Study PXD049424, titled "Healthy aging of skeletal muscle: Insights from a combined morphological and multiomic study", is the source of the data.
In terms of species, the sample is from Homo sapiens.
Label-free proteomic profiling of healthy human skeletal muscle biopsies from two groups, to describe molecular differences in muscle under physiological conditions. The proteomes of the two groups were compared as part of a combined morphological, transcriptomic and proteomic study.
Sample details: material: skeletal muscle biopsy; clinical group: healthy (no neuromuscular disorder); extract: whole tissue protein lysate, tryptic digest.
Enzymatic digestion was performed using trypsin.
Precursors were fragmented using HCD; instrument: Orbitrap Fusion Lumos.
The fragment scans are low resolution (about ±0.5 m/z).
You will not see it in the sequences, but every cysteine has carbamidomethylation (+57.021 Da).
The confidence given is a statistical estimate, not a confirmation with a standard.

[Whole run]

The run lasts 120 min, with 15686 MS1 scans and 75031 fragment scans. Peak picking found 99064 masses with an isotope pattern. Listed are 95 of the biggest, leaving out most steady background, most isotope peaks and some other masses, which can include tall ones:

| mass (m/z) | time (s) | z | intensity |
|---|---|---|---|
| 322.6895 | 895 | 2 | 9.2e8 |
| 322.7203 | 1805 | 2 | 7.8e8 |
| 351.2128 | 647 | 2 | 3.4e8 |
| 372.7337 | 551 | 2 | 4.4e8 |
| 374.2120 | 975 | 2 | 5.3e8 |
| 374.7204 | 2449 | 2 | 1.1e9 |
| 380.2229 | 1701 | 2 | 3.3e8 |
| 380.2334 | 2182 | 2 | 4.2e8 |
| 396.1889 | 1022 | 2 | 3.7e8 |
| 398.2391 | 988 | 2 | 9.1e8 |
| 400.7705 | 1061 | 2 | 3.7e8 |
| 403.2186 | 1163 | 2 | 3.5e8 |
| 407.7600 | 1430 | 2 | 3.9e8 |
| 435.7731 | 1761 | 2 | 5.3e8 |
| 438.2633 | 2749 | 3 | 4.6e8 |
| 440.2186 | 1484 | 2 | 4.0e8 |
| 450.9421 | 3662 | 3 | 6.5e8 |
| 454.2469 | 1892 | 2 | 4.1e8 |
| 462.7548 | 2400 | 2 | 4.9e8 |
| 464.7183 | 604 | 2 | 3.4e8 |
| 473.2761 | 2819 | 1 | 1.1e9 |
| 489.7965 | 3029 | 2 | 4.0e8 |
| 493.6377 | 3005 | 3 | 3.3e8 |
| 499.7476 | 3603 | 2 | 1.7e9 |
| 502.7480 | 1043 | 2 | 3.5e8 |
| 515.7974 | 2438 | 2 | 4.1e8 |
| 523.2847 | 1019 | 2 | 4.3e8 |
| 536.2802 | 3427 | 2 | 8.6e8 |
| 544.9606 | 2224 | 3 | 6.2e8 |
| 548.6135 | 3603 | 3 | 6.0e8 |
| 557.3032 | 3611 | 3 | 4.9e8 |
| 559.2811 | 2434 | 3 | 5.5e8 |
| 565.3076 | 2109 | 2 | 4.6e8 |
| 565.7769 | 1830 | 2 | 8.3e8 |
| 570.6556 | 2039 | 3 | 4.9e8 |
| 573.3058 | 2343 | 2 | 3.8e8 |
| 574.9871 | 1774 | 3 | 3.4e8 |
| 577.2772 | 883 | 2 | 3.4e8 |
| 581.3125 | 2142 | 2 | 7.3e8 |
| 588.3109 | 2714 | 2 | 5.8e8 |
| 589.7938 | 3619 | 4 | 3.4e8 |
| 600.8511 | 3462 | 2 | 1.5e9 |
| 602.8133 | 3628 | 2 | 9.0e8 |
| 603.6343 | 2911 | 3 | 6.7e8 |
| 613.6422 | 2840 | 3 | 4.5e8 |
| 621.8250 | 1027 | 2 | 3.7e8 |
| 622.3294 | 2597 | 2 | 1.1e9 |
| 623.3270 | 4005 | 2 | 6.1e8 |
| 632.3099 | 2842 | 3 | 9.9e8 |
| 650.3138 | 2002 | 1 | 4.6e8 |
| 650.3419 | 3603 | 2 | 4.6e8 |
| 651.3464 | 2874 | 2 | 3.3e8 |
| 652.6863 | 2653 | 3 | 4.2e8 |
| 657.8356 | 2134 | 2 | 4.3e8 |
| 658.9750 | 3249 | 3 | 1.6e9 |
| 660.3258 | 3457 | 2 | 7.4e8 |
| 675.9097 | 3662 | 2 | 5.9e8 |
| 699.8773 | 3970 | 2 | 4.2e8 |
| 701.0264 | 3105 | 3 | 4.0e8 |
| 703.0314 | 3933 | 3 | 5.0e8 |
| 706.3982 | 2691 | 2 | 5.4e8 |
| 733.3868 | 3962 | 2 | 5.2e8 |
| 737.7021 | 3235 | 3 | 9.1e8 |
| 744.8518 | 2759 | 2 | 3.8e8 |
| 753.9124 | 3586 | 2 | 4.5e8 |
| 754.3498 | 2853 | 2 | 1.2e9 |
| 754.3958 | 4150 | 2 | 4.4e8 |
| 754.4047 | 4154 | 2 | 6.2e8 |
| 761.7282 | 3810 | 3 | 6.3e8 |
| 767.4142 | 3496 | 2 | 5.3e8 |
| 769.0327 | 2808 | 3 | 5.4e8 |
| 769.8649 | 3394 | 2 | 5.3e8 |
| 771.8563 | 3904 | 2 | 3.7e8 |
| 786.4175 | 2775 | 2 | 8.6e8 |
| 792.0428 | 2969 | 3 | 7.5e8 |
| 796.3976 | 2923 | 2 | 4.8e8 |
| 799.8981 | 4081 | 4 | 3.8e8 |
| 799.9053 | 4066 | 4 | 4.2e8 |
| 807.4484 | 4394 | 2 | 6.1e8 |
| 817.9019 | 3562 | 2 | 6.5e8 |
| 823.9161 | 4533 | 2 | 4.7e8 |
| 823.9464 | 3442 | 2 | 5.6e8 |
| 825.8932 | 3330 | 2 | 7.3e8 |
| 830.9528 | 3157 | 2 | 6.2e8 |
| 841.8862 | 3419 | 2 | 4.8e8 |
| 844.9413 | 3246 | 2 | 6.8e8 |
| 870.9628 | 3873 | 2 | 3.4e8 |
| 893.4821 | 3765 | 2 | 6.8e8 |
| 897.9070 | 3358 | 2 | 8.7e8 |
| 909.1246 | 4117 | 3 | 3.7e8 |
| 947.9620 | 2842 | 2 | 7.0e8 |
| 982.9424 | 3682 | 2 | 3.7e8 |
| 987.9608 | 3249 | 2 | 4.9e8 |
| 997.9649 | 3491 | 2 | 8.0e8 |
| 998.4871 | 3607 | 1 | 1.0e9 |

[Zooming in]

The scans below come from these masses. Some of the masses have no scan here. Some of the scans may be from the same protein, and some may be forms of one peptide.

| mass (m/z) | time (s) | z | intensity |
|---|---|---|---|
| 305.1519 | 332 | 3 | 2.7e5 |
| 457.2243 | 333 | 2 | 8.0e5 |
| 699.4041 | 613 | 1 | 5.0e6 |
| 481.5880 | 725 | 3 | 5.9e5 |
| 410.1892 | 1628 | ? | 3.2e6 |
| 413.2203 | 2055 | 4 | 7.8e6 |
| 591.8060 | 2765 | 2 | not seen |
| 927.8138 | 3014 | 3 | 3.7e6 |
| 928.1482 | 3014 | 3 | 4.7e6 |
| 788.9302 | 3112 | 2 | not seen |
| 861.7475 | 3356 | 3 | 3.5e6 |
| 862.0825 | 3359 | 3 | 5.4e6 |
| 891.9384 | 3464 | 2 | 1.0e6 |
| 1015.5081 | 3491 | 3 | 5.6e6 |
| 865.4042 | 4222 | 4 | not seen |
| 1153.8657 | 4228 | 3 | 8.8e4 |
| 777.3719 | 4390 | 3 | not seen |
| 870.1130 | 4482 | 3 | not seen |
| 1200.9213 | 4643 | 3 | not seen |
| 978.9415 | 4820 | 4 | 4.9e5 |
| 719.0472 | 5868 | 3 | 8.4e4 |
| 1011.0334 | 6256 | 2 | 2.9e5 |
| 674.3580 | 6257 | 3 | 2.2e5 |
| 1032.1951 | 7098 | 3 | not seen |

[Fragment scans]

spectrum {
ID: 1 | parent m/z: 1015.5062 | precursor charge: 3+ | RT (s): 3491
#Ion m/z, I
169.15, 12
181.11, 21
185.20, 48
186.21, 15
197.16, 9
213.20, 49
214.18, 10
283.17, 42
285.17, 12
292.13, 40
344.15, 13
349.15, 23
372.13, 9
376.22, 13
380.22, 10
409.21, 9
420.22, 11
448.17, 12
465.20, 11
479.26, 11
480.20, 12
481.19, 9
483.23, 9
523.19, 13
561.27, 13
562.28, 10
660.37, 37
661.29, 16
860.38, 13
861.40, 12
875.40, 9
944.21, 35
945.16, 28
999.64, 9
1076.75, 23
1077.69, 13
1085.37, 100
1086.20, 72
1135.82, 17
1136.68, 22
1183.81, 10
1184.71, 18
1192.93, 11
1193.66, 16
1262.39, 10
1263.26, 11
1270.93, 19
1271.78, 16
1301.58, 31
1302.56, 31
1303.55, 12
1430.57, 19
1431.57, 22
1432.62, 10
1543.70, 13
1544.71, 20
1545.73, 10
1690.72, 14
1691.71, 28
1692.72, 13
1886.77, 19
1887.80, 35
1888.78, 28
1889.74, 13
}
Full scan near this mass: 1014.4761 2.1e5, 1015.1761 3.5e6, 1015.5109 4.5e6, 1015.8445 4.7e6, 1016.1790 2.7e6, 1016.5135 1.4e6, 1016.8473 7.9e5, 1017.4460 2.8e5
Proposed peptide: VIYQGVNTPGQPVFLEGQQQ[Deamidated]SLHNKDF
Match probability: 25%
Lower-ranked matches: VIYQGVNTPGQPVFLEGQ[Deamidated]QQSLHNKDF 20%; VIYQGVNTPGQPVFLEGQQ[Deamidated]QSLHNKDF 20%; VIYQGVNTPGQ[Deamidated]PVFLEGQQQSLHNKDF 10%
The fragments leave the site open.
Protein: Isoform 4 of Myosin-binding protein C, slow-type (MYBPC1, Q00872-4) (or a close relative), if the peptide is right
Labelled peaks (first sequence): 185.20 = a2, 213.20 = b2, 376.22 = b3, 409.21 = y3, 523.19 = y4, 561.27 = b5, 660.37 = b6 or y5, 860.38 = y7, 875.40 = b8, 944.21 = y16^2, 999.64 = y17-H2O^2, 1085.37 = y19^2, 1136.68 = b21^2, 1192.93 = y21^2 or b22^2, 1270.93 = y23^2, 1302.56 = y11, 1303.55 = y11+i, 1431.57 = y12, 1432.62 = y12+i, 1544.71 = y13, 1545.73 = y13+i, 1691.71 = y14, 1692.72 = y14+i, 1887.80 = y16, 1888.78 = y16+i

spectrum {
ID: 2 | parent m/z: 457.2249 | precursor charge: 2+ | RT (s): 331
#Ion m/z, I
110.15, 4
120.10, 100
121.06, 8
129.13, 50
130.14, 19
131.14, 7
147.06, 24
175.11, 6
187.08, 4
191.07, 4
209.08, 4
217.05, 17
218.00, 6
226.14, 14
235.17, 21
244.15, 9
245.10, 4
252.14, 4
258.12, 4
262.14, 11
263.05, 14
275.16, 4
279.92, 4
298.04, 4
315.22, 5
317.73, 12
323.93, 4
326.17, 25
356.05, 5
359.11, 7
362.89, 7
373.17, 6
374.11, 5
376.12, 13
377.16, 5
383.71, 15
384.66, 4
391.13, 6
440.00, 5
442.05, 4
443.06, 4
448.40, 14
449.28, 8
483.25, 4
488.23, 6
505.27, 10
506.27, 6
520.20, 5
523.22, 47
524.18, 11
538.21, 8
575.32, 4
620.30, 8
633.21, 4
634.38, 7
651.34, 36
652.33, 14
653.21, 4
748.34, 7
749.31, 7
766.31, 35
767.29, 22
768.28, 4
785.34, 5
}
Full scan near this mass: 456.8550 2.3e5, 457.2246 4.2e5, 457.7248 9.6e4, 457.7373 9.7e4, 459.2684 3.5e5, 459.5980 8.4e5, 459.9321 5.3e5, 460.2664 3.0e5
Proposed peptide: FDKFNDK
Match probability: 99%
Lower-ranked matches: none
Protein: AMP deaminase 1 (AMPD1, P23109)
Labelled peaks: 129.13 = y1-H2O, 147.06 = y1, 235.17 = a2, 244.15 = y2-H2O, 262.14 = y2, 263.05 = b2, 326.17 = y5^2, 359.11 = y3-NH3, 373.17 = b3-H2O, 376.12 = y3, 383.71 = y6^2, 391.13 = b3, 448.40 = p-H2O^2, 505.27 = y4-H2O, 520.20 = b4-H2O, 523.22 = y4, 524.18 = y4+i, 538.21 = b4, 633.21 = y5-H2O, 651.34 = y5, 748.34 = y6-H2O, 766.31 = y6, 767.29 = b6, 768.28 = b6+i

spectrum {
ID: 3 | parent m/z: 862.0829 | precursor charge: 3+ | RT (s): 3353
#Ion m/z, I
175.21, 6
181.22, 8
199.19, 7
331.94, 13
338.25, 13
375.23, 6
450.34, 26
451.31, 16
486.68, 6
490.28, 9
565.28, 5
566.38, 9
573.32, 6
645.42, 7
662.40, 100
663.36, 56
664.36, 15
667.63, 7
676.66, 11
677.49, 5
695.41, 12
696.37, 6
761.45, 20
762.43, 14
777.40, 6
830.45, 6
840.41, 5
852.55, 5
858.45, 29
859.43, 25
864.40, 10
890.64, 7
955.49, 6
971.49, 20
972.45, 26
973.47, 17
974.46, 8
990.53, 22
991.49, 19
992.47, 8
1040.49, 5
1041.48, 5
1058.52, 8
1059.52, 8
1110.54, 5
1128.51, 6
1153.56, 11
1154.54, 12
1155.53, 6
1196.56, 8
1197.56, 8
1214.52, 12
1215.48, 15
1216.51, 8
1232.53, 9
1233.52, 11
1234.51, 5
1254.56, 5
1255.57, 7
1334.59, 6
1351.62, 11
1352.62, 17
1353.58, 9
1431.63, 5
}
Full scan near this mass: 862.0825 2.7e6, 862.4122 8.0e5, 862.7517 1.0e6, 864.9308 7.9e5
Proposed peptide: LSHIDEYISSSPTYQTVPDFQR isolated at M+1
Match probability: 85%
Lower-ranked matches: none
Protein: AMP deaminase 1 (AMPD1, P23109)
Labelled peaks: 175.21 = y1, 331.94 = y5^2, 338.25 = b3, 450.34 = y3, 565.28 = y4, 566.38 = b5, 573.32 = b10^2, 645.42 = y5-NH3, 662.40 = y5, 663.36 = y5+i, 676.66 = y11^2, 695.41 = b6, 696.37 = b6+i, 761.45 = y6, 830.45 = a7, 840.41 = b7-H2O, 852.55 = b15-H2O^2, 858.45 = b7, 971.49 = b8, 972.45 = y8-H2O, 973.47 = y8-H2O+i, 990.53 = y8, 1040.49 = b9-H2O, 1153.56 = y9, 1196.56 = b21-NH3^2 or b21-H2O^2, 1232.53 = b11, 1254.56 = y10, 1351.62 = y11

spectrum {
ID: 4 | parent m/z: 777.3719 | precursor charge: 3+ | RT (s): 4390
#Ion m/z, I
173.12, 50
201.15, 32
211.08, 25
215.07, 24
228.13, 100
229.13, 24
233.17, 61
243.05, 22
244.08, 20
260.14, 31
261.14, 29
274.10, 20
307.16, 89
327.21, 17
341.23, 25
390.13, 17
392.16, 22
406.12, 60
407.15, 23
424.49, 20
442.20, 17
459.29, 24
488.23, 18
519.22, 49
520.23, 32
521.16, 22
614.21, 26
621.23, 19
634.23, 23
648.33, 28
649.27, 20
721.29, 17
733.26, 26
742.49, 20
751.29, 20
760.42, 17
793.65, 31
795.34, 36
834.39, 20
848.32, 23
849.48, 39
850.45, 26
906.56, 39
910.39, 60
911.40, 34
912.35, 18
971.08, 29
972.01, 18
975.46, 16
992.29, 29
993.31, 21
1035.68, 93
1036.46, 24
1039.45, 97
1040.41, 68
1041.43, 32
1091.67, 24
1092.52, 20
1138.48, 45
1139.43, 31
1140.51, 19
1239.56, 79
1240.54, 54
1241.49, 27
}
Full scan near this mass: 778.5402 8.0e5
Proposed peptide: VQITGDYASGVTVEDFEIVCK
Match probability: 90%
Lower-ranked matches: none
Protein: AMP deaminase 1 (AMPD1, P23109)
Labelled peaks: 211.08 = b2-NH3, 228.13 = b2, 260.14 = y4^2, 307.16 = y2, 341.23 = b3, 406.12 = y3, 407.15 = y3+i, 442.20 = b4, 519.22 = y4, 614.21 = b6, 648.33 = y5, 795.34 = y6, 848.32 = b8, 906.56 = b17^2, 910.39 = y7, 911.40 = y7+i, 992.29 = b10, 993.31 = b10+i, 1039.45 = y8, 1040.41 = y8+i, 1138.48 = y9, 1139.43 = y9+i, 1239.56 = y10, 1240.54 = y10+i

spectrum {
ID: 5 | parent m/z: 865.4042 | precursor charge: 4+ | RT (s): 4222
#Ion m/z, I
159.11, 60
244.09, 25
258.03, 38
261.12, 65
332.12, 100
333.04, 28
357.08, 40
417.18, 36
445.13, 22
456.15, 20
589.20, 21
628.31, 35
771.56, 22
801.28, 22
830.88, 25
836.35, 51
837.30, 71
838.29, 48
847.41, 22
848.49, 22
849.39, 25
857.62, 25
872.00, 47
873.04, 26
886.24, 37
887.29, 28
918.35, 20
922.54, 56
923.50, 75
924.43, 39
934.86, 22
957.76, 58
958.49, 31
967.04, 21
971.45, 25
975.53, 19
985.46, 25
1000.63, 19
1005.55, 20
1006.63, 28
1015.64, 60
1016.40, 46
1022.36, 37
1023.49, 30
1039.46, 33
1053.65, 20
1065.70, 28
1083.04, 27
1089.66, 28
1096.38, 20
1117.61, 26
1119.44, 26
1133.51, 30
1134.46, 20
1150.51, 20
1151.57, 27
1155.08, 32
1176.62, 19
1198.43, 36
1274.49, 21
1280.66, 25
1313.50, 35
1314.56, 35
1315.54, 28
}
Proposed peptide: MEAIPCVVGDEEVWTSDVQYQVSPFNHGHK
Match probability: 90%
Lower-ranked matches: none
Protein: Delta-1-pyrroline-5-carboxylate dehydrogenase, mitochondrial (ALDH4A1, P30038)
Labelled peaks: 159.11 = immonium W, 261.12 = b2, 332.12 = b3, 445.13 = b4, 801.28 = b7, 836.35 = y7, 872.00 = y15^2, 922.54 = y16^2, 923.50 = y8, 924.43 = y8+i, 1000.63 = b18-H2O^2, 1005.55 = y9-NH3 or y26^3, 1006.63 = y17-H2O^2, 1015.64 = y17^2, 1022.36 = y9, 1023.49 = y9+i, 1150.51 = y10, 1155.08 = b20^2, 1313.50 = y11, 1314.56 = y11+i

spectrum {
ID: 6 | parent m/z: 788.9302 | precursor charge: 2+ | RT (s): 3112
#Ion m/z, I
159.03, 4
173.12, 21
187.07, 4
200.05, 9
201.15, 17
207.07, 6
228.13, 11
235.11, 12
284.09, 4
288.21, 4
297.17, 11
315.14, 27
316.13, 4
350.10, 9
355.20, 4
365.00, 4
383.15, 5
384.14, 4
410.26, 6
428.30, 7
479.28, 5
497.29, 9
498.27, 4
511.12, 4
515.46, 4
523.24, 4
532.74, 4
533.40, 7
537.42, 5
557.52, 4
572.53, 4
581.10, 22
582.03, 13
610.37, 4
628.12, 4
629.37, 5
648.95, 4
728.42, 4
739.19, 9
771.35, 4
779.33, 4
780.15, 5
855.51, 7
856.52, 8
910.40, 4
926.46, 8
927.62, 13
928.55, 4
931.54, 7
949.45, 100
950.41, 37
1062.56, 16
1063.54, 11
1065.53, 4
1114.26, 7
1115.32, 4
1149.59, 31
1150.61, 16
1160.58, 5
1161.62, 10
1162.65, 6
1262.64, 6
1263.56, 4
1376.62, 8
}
Proposed peptide: TVNLSIPLSETSSTK
Match probability: 90%
Lower-ranked matches: none
Protein: AMP deaminase 1 (AMPD1, P23109)
Labelled peaks: 173.12 = a2, 201.15 = b2, 297.17 = b3-H2O, 315.14 = b3, 410.26 = b4-H2O, 428.30 = b4, 497.29 = b5-H2O, 523.24 = y5, 610.37 = b6-H2O, 739.19 = y7, 931.54 = y9-H2O, 949.45 = y9, 950.41 = y9+i, 1062.56 = y10, 1063.54 = y10+i, 1149.59 = y11, 1150.61 = y11+i, 1262.64 = y12, 1263.56 = y12+i, 1376.62 = y13

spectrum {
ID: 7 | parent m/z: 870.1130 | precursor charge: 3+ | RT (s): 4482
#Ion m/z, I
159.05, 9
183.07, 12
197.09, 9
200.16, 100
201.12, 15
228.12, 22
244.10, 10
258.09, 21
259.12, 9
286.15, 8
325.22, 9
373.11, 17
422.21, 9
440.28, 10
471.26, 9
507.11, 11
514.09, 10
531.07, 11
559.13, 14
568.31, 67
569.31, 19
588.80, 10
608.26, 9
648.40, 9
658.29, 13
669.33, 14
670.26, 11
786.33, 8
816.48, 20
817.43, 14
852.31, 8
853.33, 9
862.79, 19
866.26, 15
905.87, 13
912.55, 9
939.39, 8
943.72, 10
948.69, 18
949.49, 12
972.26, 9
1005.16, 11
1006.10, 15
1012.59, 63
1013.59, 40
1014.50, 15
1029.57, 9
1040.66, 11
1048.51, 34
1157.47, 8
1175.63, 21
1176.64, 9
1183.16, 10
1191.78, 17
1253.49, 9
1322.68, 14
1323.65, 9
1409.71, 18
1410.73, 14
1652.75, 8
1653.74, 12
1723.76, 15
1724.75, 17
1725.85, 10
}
Proposed peptide: NIDGEAWVANESFYPVFTPPVKK
Match probability: 90%
Lower-ranked matches: none
Protein: AMP deaminase 1 (AMPD1, P23109)
Labelled peaks: 159.05 = immonium W, 200.16 = a2, 228.12 = b2, 258.09 = y2-NH3, 471.26 = y4, 568.31 = y5, 569.31 = y5+i, 669.33 = y6, 786.33 = b7, 816.48 = y7, 862.79 = y15^2, 939.39 = b9-NH3, 1005.16 = y17^2, 1012.59 = y9, 1013.59 = y9+i, 1040.66 = y18^2, 1157.47 = y10-H2O, 1175.63 = y10, 1176.64 = y10+i, 1322.68 = y11, 1323.65 = y11+i, 1409.71 = y12, 1410.73 = y12+i, 1652.75 = y14, 1723.76 = y15, 1724.75 = y15+i

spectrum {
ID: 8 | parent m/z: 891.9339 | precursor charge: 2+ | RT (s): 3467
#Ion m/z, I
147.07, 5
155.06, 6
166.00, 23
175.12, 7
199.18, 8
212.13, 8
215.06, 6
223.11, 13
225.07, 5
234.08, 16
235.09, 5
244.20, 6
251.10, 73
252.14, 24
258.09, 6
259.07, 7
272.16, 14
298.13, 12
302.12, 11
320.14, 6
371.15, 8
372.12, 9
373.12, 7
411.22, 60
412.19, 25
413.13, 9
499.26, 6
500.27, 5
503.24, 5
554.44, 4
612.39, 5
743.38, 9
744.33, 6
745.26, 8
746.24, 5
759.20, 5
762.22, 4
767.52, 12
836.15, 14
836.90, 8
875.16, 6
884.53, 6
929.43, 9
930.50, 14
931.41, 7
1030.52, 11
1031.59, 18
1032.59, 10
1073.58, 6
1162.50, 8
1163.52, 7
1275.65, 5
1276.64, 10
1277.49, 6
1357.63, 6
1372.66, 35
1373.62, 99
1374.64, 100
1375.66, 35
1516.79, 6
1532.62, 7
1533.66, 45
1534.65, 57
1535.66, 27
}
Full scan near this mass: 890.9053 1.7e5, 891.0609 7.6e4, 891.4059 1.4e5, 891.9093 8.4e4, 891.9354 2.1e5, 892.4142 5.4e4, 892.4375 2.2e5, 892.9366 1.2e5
Proposed peptide: IHCPNMTWMIQVPR
Match probability: 99%
Lower-ranked matches: none
Protein: AMP deaminase 1 (AMPD1, P23109)
Labelled peaks: 175.12 = y1, 223.11 = a2, 234.08 = b2-NH3, 251.10 = b2, 272.16 = y2, 371.15 = y3, 411.22 = b3, 499.26 = y4, 612.39 = y5, 743.38 = y6, 929.43 = y7, 1030.52 = y8, 1275.65 = y10, 1372.66 = y11, 1532.62 = y12

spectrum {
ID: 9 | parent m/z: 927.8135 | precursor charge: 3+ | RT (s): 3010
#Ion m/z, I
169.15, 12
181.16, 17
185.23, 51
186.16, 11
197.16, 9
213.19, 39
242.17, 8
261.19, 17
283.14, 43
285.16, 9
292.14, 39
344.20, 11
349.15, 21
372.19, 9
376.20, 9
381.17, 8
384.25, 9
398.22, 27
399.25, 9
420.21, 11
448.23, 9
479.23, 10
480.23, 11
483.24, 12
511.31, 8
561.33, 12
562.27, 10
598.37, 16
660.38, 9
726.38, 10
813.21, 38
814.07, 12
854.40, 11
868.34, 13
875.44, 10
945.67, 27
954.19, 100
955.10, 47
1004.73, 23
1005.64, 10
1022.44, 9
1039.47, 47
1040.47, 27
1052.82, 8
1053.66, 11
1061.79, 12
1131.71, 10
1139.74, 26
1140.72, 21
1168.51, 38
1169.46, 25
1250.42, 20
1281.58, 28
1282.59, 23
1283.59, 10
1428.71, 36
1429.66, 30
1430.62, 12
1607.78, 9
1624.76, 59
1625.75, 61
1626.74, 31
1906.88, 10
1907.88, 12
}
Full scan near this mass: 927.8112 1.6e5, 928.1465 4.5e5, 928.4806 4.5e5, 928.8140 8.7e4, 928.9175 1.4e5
Proposed peptide: VIYQGVNTPGQPVFLEGQQQSLHNK
Match probability: 99%
Lower-ranked matches: none
Protein: Isoform 4 of Myosin-binding protein C, slow-type (MYBPC1, Q00872-4) (or a close relative)
Labelled peaks: 185.23 = a2, 213.19 = b2, 261.19 = y2, 376.20 = b3, 381.17 = y3-NH3, 398.22 = y3, 399.25 = y3+i, 511.31 = y4, 561.33 = b5, 598.37 = y5, 660.38 = b6, 726.38 = y6, 813.21 = y14^2, 854.40 = y7, 875.44 = b8, 954.19 = y17^2, 1004.73 = y18^2, 1022.44 = y9-NH3, 1039.47 = y9, 1040.47 = y9+i, 1061.79 = y19^2, 1139.74 = y21^2, 1168.51 = y10, 1169.46 = y10+i, 1281.58 = y11, 1282.59 = y11+i, 1428.71 = y12, 1429.66 = y12+i, 1607.78 = y14-NH3, 1624.76 = y14, 1625.75 = y14+i, 1906.88 = y17, 1907.88 = y17+i

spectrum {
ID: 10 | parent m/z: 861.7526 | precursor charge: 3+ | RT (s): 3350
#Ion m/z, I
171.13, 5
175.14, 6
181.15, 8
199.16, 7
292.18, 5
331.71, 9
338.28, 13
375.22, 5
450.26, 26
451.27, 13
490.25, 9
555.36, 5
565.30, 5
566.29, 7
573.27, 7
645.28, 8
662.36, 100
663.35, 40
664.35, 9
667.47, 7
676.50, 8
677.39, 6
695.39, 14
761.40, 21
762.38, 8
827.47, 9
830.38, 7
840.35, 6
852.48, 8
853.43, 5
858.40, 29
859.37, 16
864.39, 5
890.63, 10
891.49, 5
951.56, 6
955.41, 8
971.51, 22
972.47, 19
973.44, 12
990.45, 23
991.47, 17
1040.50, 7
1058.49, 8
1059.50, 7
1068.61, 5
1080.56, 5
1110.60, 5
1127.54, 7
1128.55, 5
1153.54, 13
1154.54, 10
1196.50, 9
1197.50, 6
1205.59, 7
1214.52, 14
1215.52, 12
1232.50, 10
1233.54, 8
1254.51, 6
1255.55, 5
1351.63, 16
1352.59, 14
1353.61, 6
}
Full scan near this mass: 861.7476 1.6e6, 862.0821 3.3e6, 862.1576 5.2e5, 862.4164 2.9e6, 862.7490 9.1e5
Proposed peptide: LSHIDEYISSSPTYQTVPDFQR
Match probability: 99%
Lower-ranked matches: none
Protein: AMP deaminase 1 (AMPD1, P23109)
Labelled peaks: 175.14 = y1, 331.71 = y5^2, 338.28 = b3, 450.26 = y3, 565.30 = y4, 566.29 = b5, 573.27 = b10^2, 645.28 = y5-NH3, 662.36 = y5, 663.35 = y5+i, 676.50 = y11^2, 695.39 = b6, 761.40 = y6, 762.38 = y6+i, 830.38 = a7, 840.35 = b7-H2O, 852.48 = b15-H2O^2, 858.40 = b7, 859.37 = b7+i, 971.51 = b8, 990.45 = y8, 991.47 = y8+i, 1040.50 = b9-H2O, 1058.49 = b9, 1059.50 = b9+i, 1127.54 = b10-H2O, 1128.55 = b10-H2O+i, 1153.54 = y9, 1154.54 = y9+i, 1214.52 = b11-H2O, 1215.52 = b11-H2O+i, 1232.50 = b11, 1233.54 = b11+i, 1254.51 = y10, 1255.55 = y10+i, 1351.63 = y11, 1352.59 = y11+i

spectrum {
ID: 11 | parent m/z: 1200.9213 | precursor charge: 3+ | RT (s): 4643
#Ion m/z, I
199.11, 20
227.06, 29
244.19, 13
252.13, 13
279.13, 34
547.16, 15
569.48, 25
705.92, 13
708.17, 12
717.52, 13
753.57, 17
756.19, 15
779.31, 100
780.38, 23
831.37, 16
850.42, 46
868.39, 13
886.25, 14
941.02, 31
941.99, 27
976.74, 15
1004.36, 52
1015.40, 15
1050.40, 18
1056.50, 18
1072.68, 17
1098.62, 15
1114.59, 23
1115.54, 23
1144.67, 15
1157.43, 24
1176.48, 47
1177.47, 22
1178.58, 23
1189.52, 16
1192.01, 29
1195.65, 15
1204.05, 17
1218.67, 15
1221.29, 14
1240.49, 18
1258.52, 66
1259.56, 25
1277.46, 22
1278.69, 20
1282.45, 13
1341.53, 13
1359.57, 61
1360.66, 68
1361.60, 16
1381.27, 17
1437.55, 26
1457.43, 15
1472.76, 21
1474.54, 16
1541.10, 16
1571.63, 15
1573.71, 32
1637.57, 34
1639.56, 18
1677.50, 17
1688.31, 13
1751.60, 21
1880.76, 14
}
Proposed peptide: MFILDRVEGDTCSLNEFTITGSTYAPIGEVHK
Match probability: 99%
Lower-ranked matches: none
Protein: Sarcoplasmic/endoplasmic reticulum calcium ATPase 2 (ATP2A2, P16615)
Labelled peaks: 279.13 = b2, 779.31 = y7, 780.38 = y7+i, 850.42 = y8, 941.02 = b16^2, 1004.36 = b8, 1114.59 = y10, 1157.43 = y31^3, 1176.48 = b10, 1177.47 = b10+i, 1192.01 = b21-NH3^2 or b21-H2O^2, 1204.05 = y22-H2O^2, 1240.49 = y12-H2O, 1258.52 = y12, 1259.56 = y12+i, 1277.46 = b11, 1341.53 = y13-H2O, 1359.57 = y13, 1437.55 = b12, 1472.76 = y14, 1573.71 = y15, 1637.57 = b14, 1751.60 = b15, 1880.76 = b16

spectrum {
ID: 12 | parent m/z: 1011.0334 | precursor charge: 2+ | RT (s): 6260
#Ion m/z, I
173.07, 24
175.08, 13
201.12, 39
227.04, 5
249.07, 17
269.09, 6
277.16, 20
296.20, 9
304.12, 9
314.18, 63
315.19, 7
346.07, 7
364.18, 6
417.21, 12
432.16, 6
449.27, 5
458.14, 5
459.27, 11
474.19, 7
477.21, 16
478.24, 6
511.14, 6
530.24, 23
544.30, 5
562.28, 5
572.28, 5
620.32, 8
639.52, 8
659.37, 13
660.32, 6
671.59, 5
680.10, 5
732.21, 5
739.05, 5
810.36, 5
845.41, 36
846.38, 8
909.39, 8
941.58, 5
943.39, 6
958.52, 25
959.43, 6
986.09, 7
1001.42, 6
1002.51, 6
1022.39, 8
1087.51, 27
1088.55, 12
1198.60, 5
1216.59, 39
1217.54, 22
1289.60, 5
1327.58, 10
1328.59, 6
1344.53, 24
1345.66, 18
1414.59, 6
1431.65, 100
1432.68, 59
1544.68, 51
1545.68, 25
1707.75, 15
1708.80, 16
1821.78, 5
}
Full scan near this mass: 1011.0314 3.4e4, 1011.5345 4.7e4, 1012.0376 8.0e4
Proposed peptide: SILYLSQEELWELLER
Match probability: 99%
Lower-ranked matches: none
Protein: Isopentenyl-diphosphate delta-isomerase 2 (IDI2, Q9BXS1)
Labelled peaks: 173.07 = a2, 175.08 = y1, 201.12 = b2, 296.20 = b3-H2O, 304.12 = y2, 314.18 = b3, 417.21 = y3, 449.27 = a4, 459.27 = b4-H2O, 477.21 = b4, 478.24 = b4+i, 530.24 = y4, 544.30 = y8^2, 562.28 = a5, 572.28 = b5-H2O, 659.37 = y5 or b6-H2O, 845.41 = y6, 846.38 = y6+i, 941.58 = y7-NH3, 958.52 = y7, 959.43 = y7+i, 1087.51 = y8, 1088.55 = y8+i, 1198.60 = y9-H2O, 1216.59 = y9, 1217.54 = y9+i, 1327.58 = y10-NH3, 1328.59 = y10-NH3+i, 1344.53 = y10 or b11-H2O, 1414.59 = y11-NH3, 1431.65 = y11, 1432.68 = y11+i, 1544.68 = y12, 1545.68 = y12+i, 1707.75 = y13, 1708.80 = y13+i

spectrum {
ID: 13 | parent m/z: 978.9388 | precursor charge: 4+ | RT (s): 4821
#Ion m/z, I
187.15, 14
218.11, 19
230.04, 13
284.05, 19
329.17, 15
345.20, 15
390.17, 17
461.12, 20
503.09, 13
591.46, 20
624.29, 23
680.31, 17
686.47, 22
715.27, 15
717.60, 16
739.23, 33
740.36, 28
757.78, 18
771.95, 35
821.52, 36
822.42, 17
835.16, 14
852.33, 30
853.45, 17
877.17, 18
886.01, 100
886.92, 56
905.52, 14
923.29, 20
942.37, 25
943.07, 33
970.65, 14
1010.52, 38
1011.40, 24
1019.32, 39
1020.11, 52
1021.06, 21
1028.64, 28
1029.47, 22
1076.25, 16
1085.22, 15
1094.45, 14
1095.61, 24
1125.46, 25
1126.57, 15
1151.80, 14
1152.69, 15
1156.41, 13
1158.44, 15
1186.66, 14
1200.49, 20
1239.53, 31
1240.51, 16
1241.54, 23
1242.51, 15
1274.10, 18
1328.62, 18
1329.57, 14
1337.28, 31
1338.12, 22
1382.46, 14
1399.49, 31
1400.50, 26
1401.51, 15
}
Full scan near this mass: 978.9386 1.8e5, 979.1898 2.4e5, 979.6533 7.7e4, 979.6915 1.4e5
Proposed peptide: DDKPVNCHQYDGLVELATICALCN[Deamidated]DSALDYNEAK
Match probability: 80%
Lower-ranked matches: DDKPVNCHQYDGLVELATICALCNDSALDYNEAK isolated at M+1 10%
The 1 Da shift has two readings: isotope or deamidation.
Protein: Sarcoplasmic/endoplasmic reticulum calcium ATPase 2 (ATP2A2, P16615)
Labelled peaks (first sequence): 218.11 = y2, 329.17 = y3-H2O, 461.12 = y4, 624.29 = y5, 715.27 = b12^2, 739.23 = y6, 771.95 = b13^2, 821.52 = b14^2, 852.33 = y7, 853.45 = y7+i, 886.01 = b15^2, 923.29 = y8, 942.37 = b16^2, 1010.52 = y9, 1011.40 = y9+i, 1019.32 = b18-H2O^2, 1028.64 = b18^2, 1085.22 = b19^2, 1094.45 = b9, 1125.46 = y10, 1126.57 = y10+i, 1151.80 = b30^3, 1200.49 = b21^2, 1239.53 = b10-H2O, 1240.51 = y11, 1337.28 = b23^2, 1400.50 = y12, 1401.51 = y12+i

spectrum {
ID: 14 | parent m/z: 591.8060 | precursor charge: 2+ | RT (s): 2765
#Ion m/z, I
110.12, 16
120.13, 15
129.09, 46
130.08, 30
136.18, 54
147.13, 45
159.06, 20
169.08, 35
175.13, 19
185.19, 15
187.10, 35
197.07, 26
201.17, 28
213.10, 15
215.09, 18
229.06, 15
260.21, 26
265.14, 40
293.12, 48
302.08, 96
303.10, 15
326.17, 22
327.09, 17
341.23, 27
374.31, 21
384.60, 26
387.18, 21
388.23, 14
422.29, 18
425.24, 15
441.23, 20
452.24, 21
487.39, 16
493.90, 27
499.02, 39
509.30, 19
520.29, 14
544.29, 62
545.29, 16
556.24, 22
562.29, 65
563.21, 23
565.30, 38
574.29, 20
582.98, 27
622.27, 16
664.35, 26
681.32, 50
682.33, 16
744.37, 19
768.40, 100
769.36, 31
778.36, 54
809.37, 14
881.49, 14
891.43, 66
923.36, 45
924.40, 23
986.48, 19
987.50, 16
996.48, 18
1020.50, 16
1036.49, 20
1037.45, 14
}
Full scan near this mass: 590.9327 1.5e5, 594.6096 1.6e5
Proposed peptide: ADDISHGLNLK
Match probability: 90%
Lower-ranked matches: none
Protein: AMP deaminase 1 (AMPD1, P23109)
Labelled peaks: 110.12 = immonium H, 129.09 = y1-H2O, 147.13 = y1, 159.06 = a2, 169.08 = b2-H2O, 187.10 = b2, 260.21 = y2, 302.08 = b3, 341.23 = y6^2, 374.31 = y3, 387.18 = a4, 441.23 = y8^2, 487.39 = y4, 499.02 = y9^2, 544.29 = y5, 545.29 = y5+i, 556.24 = y10^2, 582.98 = p-H2O^2, 664.35 = y6-NH3, 681.32 = y6, 682.33 = y6+i, 768.40 = y7, 769.36 = y7+i, 809.37 = b8, 881.49 = y8, 923.36 = b9, 924.40 = b9+i, 996.48 = y9, 1036.49 = b10, 1037.45 = b10+i

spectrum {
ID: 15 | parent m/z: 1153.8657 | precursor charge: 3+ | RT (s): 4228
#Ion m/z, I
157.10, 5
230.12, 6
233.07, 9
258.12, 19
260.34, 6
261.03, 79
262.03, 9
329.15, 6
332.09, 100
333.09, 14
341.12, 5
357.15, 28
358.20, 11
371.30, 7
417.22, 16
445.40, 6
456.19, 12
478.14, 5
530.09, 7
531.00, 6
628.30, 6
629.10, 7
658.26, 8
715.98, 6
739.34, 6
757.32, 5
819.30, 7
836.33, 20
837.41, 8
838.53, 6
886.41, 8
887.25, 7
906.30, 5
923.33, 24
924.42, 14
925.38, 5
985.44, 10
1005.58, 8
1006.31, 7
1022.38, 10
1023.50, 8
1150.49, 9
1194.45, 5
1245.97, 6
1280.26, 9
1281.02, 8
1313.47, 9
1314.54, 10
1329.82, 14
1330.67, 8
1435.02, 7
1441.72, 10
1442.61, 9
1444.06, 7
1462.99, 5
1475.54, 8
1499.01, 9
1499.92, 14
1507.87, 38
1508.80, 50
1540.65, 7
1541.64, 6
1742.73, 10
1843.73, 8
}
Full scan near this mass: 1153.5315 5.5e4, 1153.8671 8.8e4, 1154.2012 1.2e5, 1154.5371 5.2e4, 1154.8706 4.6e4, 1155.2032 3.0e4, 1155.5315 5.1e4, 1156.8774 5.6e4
Proposed peptide: MEAIPCVVGDEEVWTSDVQYQVSPFNHGHK isolated at M+1
Match probability: 90%
Lower-ranked matches: none
Protein: Delta-1-pyrroline-5-carboxylate dehydrogenase, mitochondrial (ALDH4A1, P30038)
Labelled peaks: 233.07 = a2, 261.03 = b2, 332.09 = b3, 341.12 = y3, 417.22 = a4, 478.14 = y4, 739.34 = y6, 819.30 = y7-NH3, 836.33 = y7, 837.41 = y7+i, 906.30 = y8-NH3, 923.33 = y8, 924.42 = y8+i, 1006.31 = y17-H2O^2, 1022.38 = y9, 1150.49 = y10, 1194.45 = y20^2, 1280.26 = y22^2, 1313.47 = y11, 1329.82 = y23^2, 1441.72 = y12, 1442.61 = y12+i, 1499.01 = y26-NH3^2 or y26-H2O^2, 1507.87 = y26^2, 1540.65 = y13, 1541.64 = y13+i, 1742.73 = y15, 1843.73 = y16

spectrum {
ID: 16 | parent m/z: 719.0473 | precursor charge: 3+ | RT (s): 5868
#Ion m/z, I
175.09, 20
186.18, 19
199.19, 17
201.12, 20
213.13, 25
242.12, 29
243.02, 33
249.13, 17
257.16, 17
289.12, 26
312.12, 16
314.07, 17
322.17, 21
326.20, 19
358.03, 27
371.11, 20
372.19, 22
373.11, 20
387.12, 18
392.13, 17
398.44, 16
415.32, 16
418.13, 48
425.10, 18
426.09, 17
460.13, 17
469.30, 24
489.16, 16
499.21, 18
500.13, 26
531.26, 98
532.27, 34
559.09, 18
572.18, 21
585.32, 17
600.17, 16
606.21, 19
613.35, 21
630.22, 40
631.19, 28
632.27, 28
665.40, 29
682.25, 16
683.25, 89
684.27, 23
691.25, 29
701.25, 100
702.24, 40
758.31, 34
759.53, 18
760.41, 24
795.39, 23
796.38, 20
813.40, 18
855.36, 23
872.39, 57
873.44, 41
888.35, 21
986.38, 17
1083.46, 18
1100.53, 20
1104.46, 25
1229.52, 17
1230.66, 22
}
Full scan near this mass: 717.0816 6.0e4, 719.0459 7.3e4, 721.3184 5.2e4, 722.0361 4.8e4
Proposed peptide: LQEEISLLEDLNQVIENR
Match probability: 99%
Lower-ranked matches: none
Protein: Sarcalumenin (SRL, Q86TD4)
Labelled peaks: 175.09 = y1, 242.12 = b2, 289.12 = y2, 371.11 = b3, 418.13 = y3, 500.13 = b4, 531.26 = y4, 532.27 = y4+i, 613.35 = b5, 630.22 = y5, 682.25 = b6-H2O, 683.25 = b6-NH3, 684.27 = b6-NH3+i, 758.31 = y6, 795.39 = b7-H2O, 813.40 = b7, 855.36 = y7-NH3, 872.39 = y7, 873.44 = y7+i, 1083.46 = y9-NH3, 1100.53 = y9, 1229.52 = y10

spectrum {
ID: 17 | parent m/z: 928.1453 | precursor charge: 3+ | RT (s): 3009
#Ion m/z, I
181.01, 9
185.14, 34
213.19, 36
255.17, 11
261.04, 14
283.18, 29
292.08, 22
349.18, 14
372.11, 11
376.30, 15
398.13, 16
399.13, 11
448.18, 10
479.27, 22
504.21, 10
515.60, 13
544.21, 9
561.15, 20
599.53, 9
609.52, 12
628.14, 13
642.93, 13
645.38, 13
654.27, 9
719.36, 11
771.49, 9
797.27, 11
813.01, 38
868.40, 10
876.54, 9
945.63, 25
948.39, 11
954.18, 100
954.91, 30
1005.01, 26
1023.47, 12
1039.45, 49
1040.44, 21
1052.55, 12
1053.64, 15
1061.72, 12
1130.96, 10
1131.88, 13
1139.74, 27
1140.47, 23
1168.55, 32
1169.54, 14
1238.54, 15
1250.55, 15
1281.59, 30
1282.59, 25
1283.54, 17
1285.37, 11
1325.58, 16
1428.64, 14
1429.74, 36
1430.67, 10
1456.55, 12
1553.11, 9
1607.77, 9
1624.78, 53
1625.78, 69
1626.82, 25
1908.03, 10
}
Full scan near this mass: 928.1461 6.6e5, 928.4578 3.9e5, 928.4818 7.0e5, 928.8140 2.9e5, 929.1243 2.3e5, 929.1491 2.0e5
Proposed peptide: VIYQGVNTPGQ[Deamidated]PVFLEGQQQSLHNK
Match probability: 20%
Lower-ranked matches: VIYQGVNTPGQPVFLEGQQ[Deamidated]QSLHNK 15%; VIYQGVNTPGQPVFLEGQQQ[Deamidated]SLHNK 15%; VIYQGVN[Deamidated]TPGQPVFLEGQQQSLHNK 15%
The fragments leave the site open.
Protein: Isoform 4 of Myosin-binding protein C, slow-type (MYBPC1, Q00872-4) (or a close relative), if the peptide is right
Labelled peaks (first sequence): 185.14 = a2, 213.19 = b2, 261.04 = y2, 376.30 = b3, 398.13 = y3, 504.21 = b4, 544.21 = b5-NH3, 561.15 = b5, 628.14 = b12^2, 813.01 = y14^2, 868.40 = y15-H2O^2, 945.63 = y17-H2O^2, 954.18 = y17^2, 1005.01 = y18^2, 1039.45 = y9, 1040.44 = y9+i, 1140.47 = b11-H2O or y21^2, 1168.55 = y10, 1169.54 = y10+i, 1238.54 = b12-NH3, 1281.59 = y11, 1282.59 = y11+i, 1428.64 = y12, 1607.77 = y14-NH3, 1624.78 = y14, 1908.03 = y17

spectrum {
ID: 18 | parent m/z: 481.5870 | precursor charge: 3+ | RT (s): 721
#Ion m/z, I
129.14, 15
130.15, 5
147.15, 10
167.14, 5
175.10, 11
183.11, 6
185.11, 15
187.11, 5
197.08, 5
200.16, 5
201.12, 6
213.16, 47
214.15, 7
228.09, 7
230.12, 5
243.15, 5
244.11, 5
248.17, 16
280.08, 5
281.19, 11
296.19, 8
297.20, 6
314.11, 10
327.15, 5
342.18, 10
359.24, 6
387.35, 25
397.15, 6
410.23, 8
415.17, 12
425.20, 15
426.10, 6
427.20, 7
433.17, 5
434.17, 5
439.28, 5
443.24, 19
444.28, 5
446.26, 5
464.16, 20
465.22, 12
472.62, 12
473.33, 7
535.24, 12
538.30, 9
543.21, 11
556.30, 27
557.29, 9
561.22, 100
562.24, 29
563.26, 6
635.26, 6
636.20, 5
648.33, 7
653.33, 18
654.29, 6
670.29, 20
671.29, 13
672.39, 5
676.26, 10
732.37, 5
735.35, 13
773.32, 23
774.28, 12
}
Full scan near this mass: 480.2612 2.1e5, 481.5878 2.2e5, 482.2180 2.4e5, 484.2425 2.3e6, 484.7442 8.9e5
Proposed peptide: KNVTLNPDPSETK
Match probability: 99%
Lower-ranked matches: none
Protein: Isopentenyl-diphosphate delta-isomerase 2 (IDI2, Q9BXS1)
Labelled peaks: 129.14 = y1-H2O, 147.15 = y1, 213.16 = b4-H2O^2, 230.12 = y2-H2O, 243.15 = b2, 248.17 = y2, 281.19 = y5^2, 314.11 = a3, 342.18 = b3, 359.24 = y3-H2O, 387.35 = y7^2, 425.20 = b4-H2O, 426.10 = b4-H2O+i, 443.24 = b4, 446.26 = y4-H2O, 464.16 = y4, 538.30 = b5-H2O, 543.21 = y5-H2O, 556.30 = b5, 557.29 = b5+i, 561.22 = y5, 562.24 = y5+i, 653.33 = b6-NH3, 654.29 = b6-NH3+i, 670.29 = b6, 676.26 = y6, 773.32 = y7, 774.28 = y7+i

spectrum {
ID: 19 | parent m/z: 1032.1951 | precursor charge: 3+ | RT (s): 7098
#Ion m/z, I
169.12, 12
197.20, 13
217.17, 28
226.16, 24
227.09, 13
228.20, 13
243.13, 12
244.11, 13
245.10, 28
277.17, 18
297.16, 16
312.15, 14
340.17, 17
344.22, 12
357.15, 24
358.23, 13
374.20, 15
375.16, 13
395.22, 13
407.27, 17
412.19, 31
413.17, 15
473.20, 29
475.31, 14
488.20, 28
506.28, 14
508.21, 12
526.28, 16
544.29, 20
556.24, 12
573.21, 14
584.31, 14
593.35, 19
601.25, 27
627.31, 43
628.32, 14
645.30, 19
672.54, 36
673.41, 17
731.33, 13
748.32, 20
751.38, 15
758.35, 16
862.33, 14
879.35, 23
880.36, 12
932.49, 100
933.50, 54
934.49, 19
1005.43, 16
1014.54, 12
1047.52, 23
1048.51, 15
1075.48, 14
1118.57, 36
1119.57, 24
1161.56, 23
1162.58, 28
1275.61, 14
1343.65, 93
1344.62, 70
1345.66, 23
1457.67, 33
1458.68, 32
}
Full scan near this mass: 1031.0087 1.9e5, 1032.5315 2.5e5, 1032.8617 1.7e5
Proposed peptide: MLENIFMPVFEATINPQADPELSVFLK isolated at M+1
Match probability: 95%
Lower-ranked matches: none
Protein: AMP deaminase 1 (AMPD1, P23109)
Labelled peaks: 217.17 = a2, 243.13 = y2-NH3, 245.10 = b2, 297.16 = y5^2, 374.20 = b3, 407.27 = y3, 488.20 = b4, 506.28 = y4, 593.35 = y5, 601.25 = b5, 672.54 = y12^2, 731.33 = b6-NH3, 748.32 = b6, 862.33 = b7-NH3, 879.35 = b7, 880.36 = b7+i, 932.49 = y8, 933.50 = y8+i, 1047.52 = y9, 1048.51 = y9+i, 1075.48 = b9, 1118.57 = y10, 1119.57 = y10+i, 1343.65 = y12, 1344.62 = y12+i, 1457.67 = y13, 1458.68 = y13+i

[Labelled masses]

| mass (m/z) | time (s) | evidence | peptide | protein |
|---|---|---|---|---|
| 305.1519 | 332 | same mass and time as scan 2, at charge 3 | FDKFNDK | AMPD1 |
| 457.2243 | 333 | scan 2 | FDKFNDK | AMPD1 |
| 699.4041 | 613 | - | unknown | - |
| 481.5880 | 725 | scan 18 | KNVTLNPDPSETK | IDI2 |
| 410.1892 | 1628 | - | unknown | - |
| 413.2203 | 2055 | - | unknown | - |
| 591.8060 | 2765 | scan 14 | ADDISHGLNLK | AMPD1 |
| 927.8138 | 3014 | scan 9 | VIYQGVNTPGQPVFLEGQQQSLHNK | MYBPC1 (or a close relative) |
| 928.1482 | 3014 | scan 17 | VIYQGVNTPGQ[Deamidated]PVFLEGQQQSLHNK (only a guess) | MYBPC1 (or a close relative), if the peptide is right |
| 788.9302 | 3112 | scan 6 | TVNLSIPLSETSSTK | AMPD1 |
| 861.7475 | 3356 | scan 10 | LSHIDEYISSSPTYQTVPDFQR | AMPD1 |
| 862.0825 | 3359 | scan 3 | LSHIDEYISSSPTYQTVPDFQR isolated at M+1 | AMPD1 |
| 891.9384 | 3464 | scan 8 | IHCPNMTWMIQVPR | AMPD1 |
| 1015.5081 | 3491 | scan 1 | VIYQGVNTPGQPVFLEGQQQ[Deamidated]SLHNKDF (only a guess) | MYBPC1 (or a close relative), if the peptide is right |
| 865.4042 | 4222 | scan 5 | MEAIPCVVGDEEVWTSDVQYQVSPFNHGHK | ALDH4A1 |
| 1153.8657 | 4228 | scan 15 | MEAIPCVVGDEEVWTSDVQYQVSPFNHGHK isolated at M+1 | ALDH4A1 |
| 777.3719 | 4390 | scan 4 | VQITGDYASGVTVEDFEIVCK | AMPD1 |
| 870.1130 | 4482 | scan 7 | NIDGEAWVANESFYPVFTPPVKK | AMPD1 |
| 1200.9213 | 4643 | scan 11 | MFILDRVEGDTCSLNEFTITGSTYAPIGEVHK | ATP2A2 |
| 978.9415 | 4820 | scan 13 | DDKPVNCHQYDGLVELATICALCN[Deamidated]DSALDYNEAK (uncertain) | ATP2A2 |
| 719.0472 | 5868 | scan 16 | LQEEISLLEDLNQVIENR | SRL |
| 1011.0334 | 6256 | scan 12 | SILYLSQEELWELLER | IDI2 |
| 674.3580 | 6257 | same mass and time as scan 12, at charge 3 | SILYLSQEELWELLER | IDI2 |
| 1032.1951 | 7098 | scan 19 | MLENIFMPVFEATINPQADPELSVFLK isolated at M+1 | AMPD1 |

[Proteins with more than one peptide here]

- Scans 2, 3, 4, 6, 7, 8, 10, 14 and 19: 8 peptides of AMP deaminase 1 (AMPD1, P23109). These scans cover residues 81-138, 168-190, 372-378, 448-461, 478-504 and 589-599 of its 747 residues.
- Scans 11 and 13: 2 peptides of Sarcoplasmic/endoplasmic reticulum calcium ATPase 2 (ATP2A2, P16615). These scans cover residues 366-431 of its 1042 residues.
- Scans 12 and 18: 2 peptides of Isopentenyl-diphosphate delta-isomerase 2 (IDI2, Q9BXS1). These scans cover residues 157-185 of its 227 residues.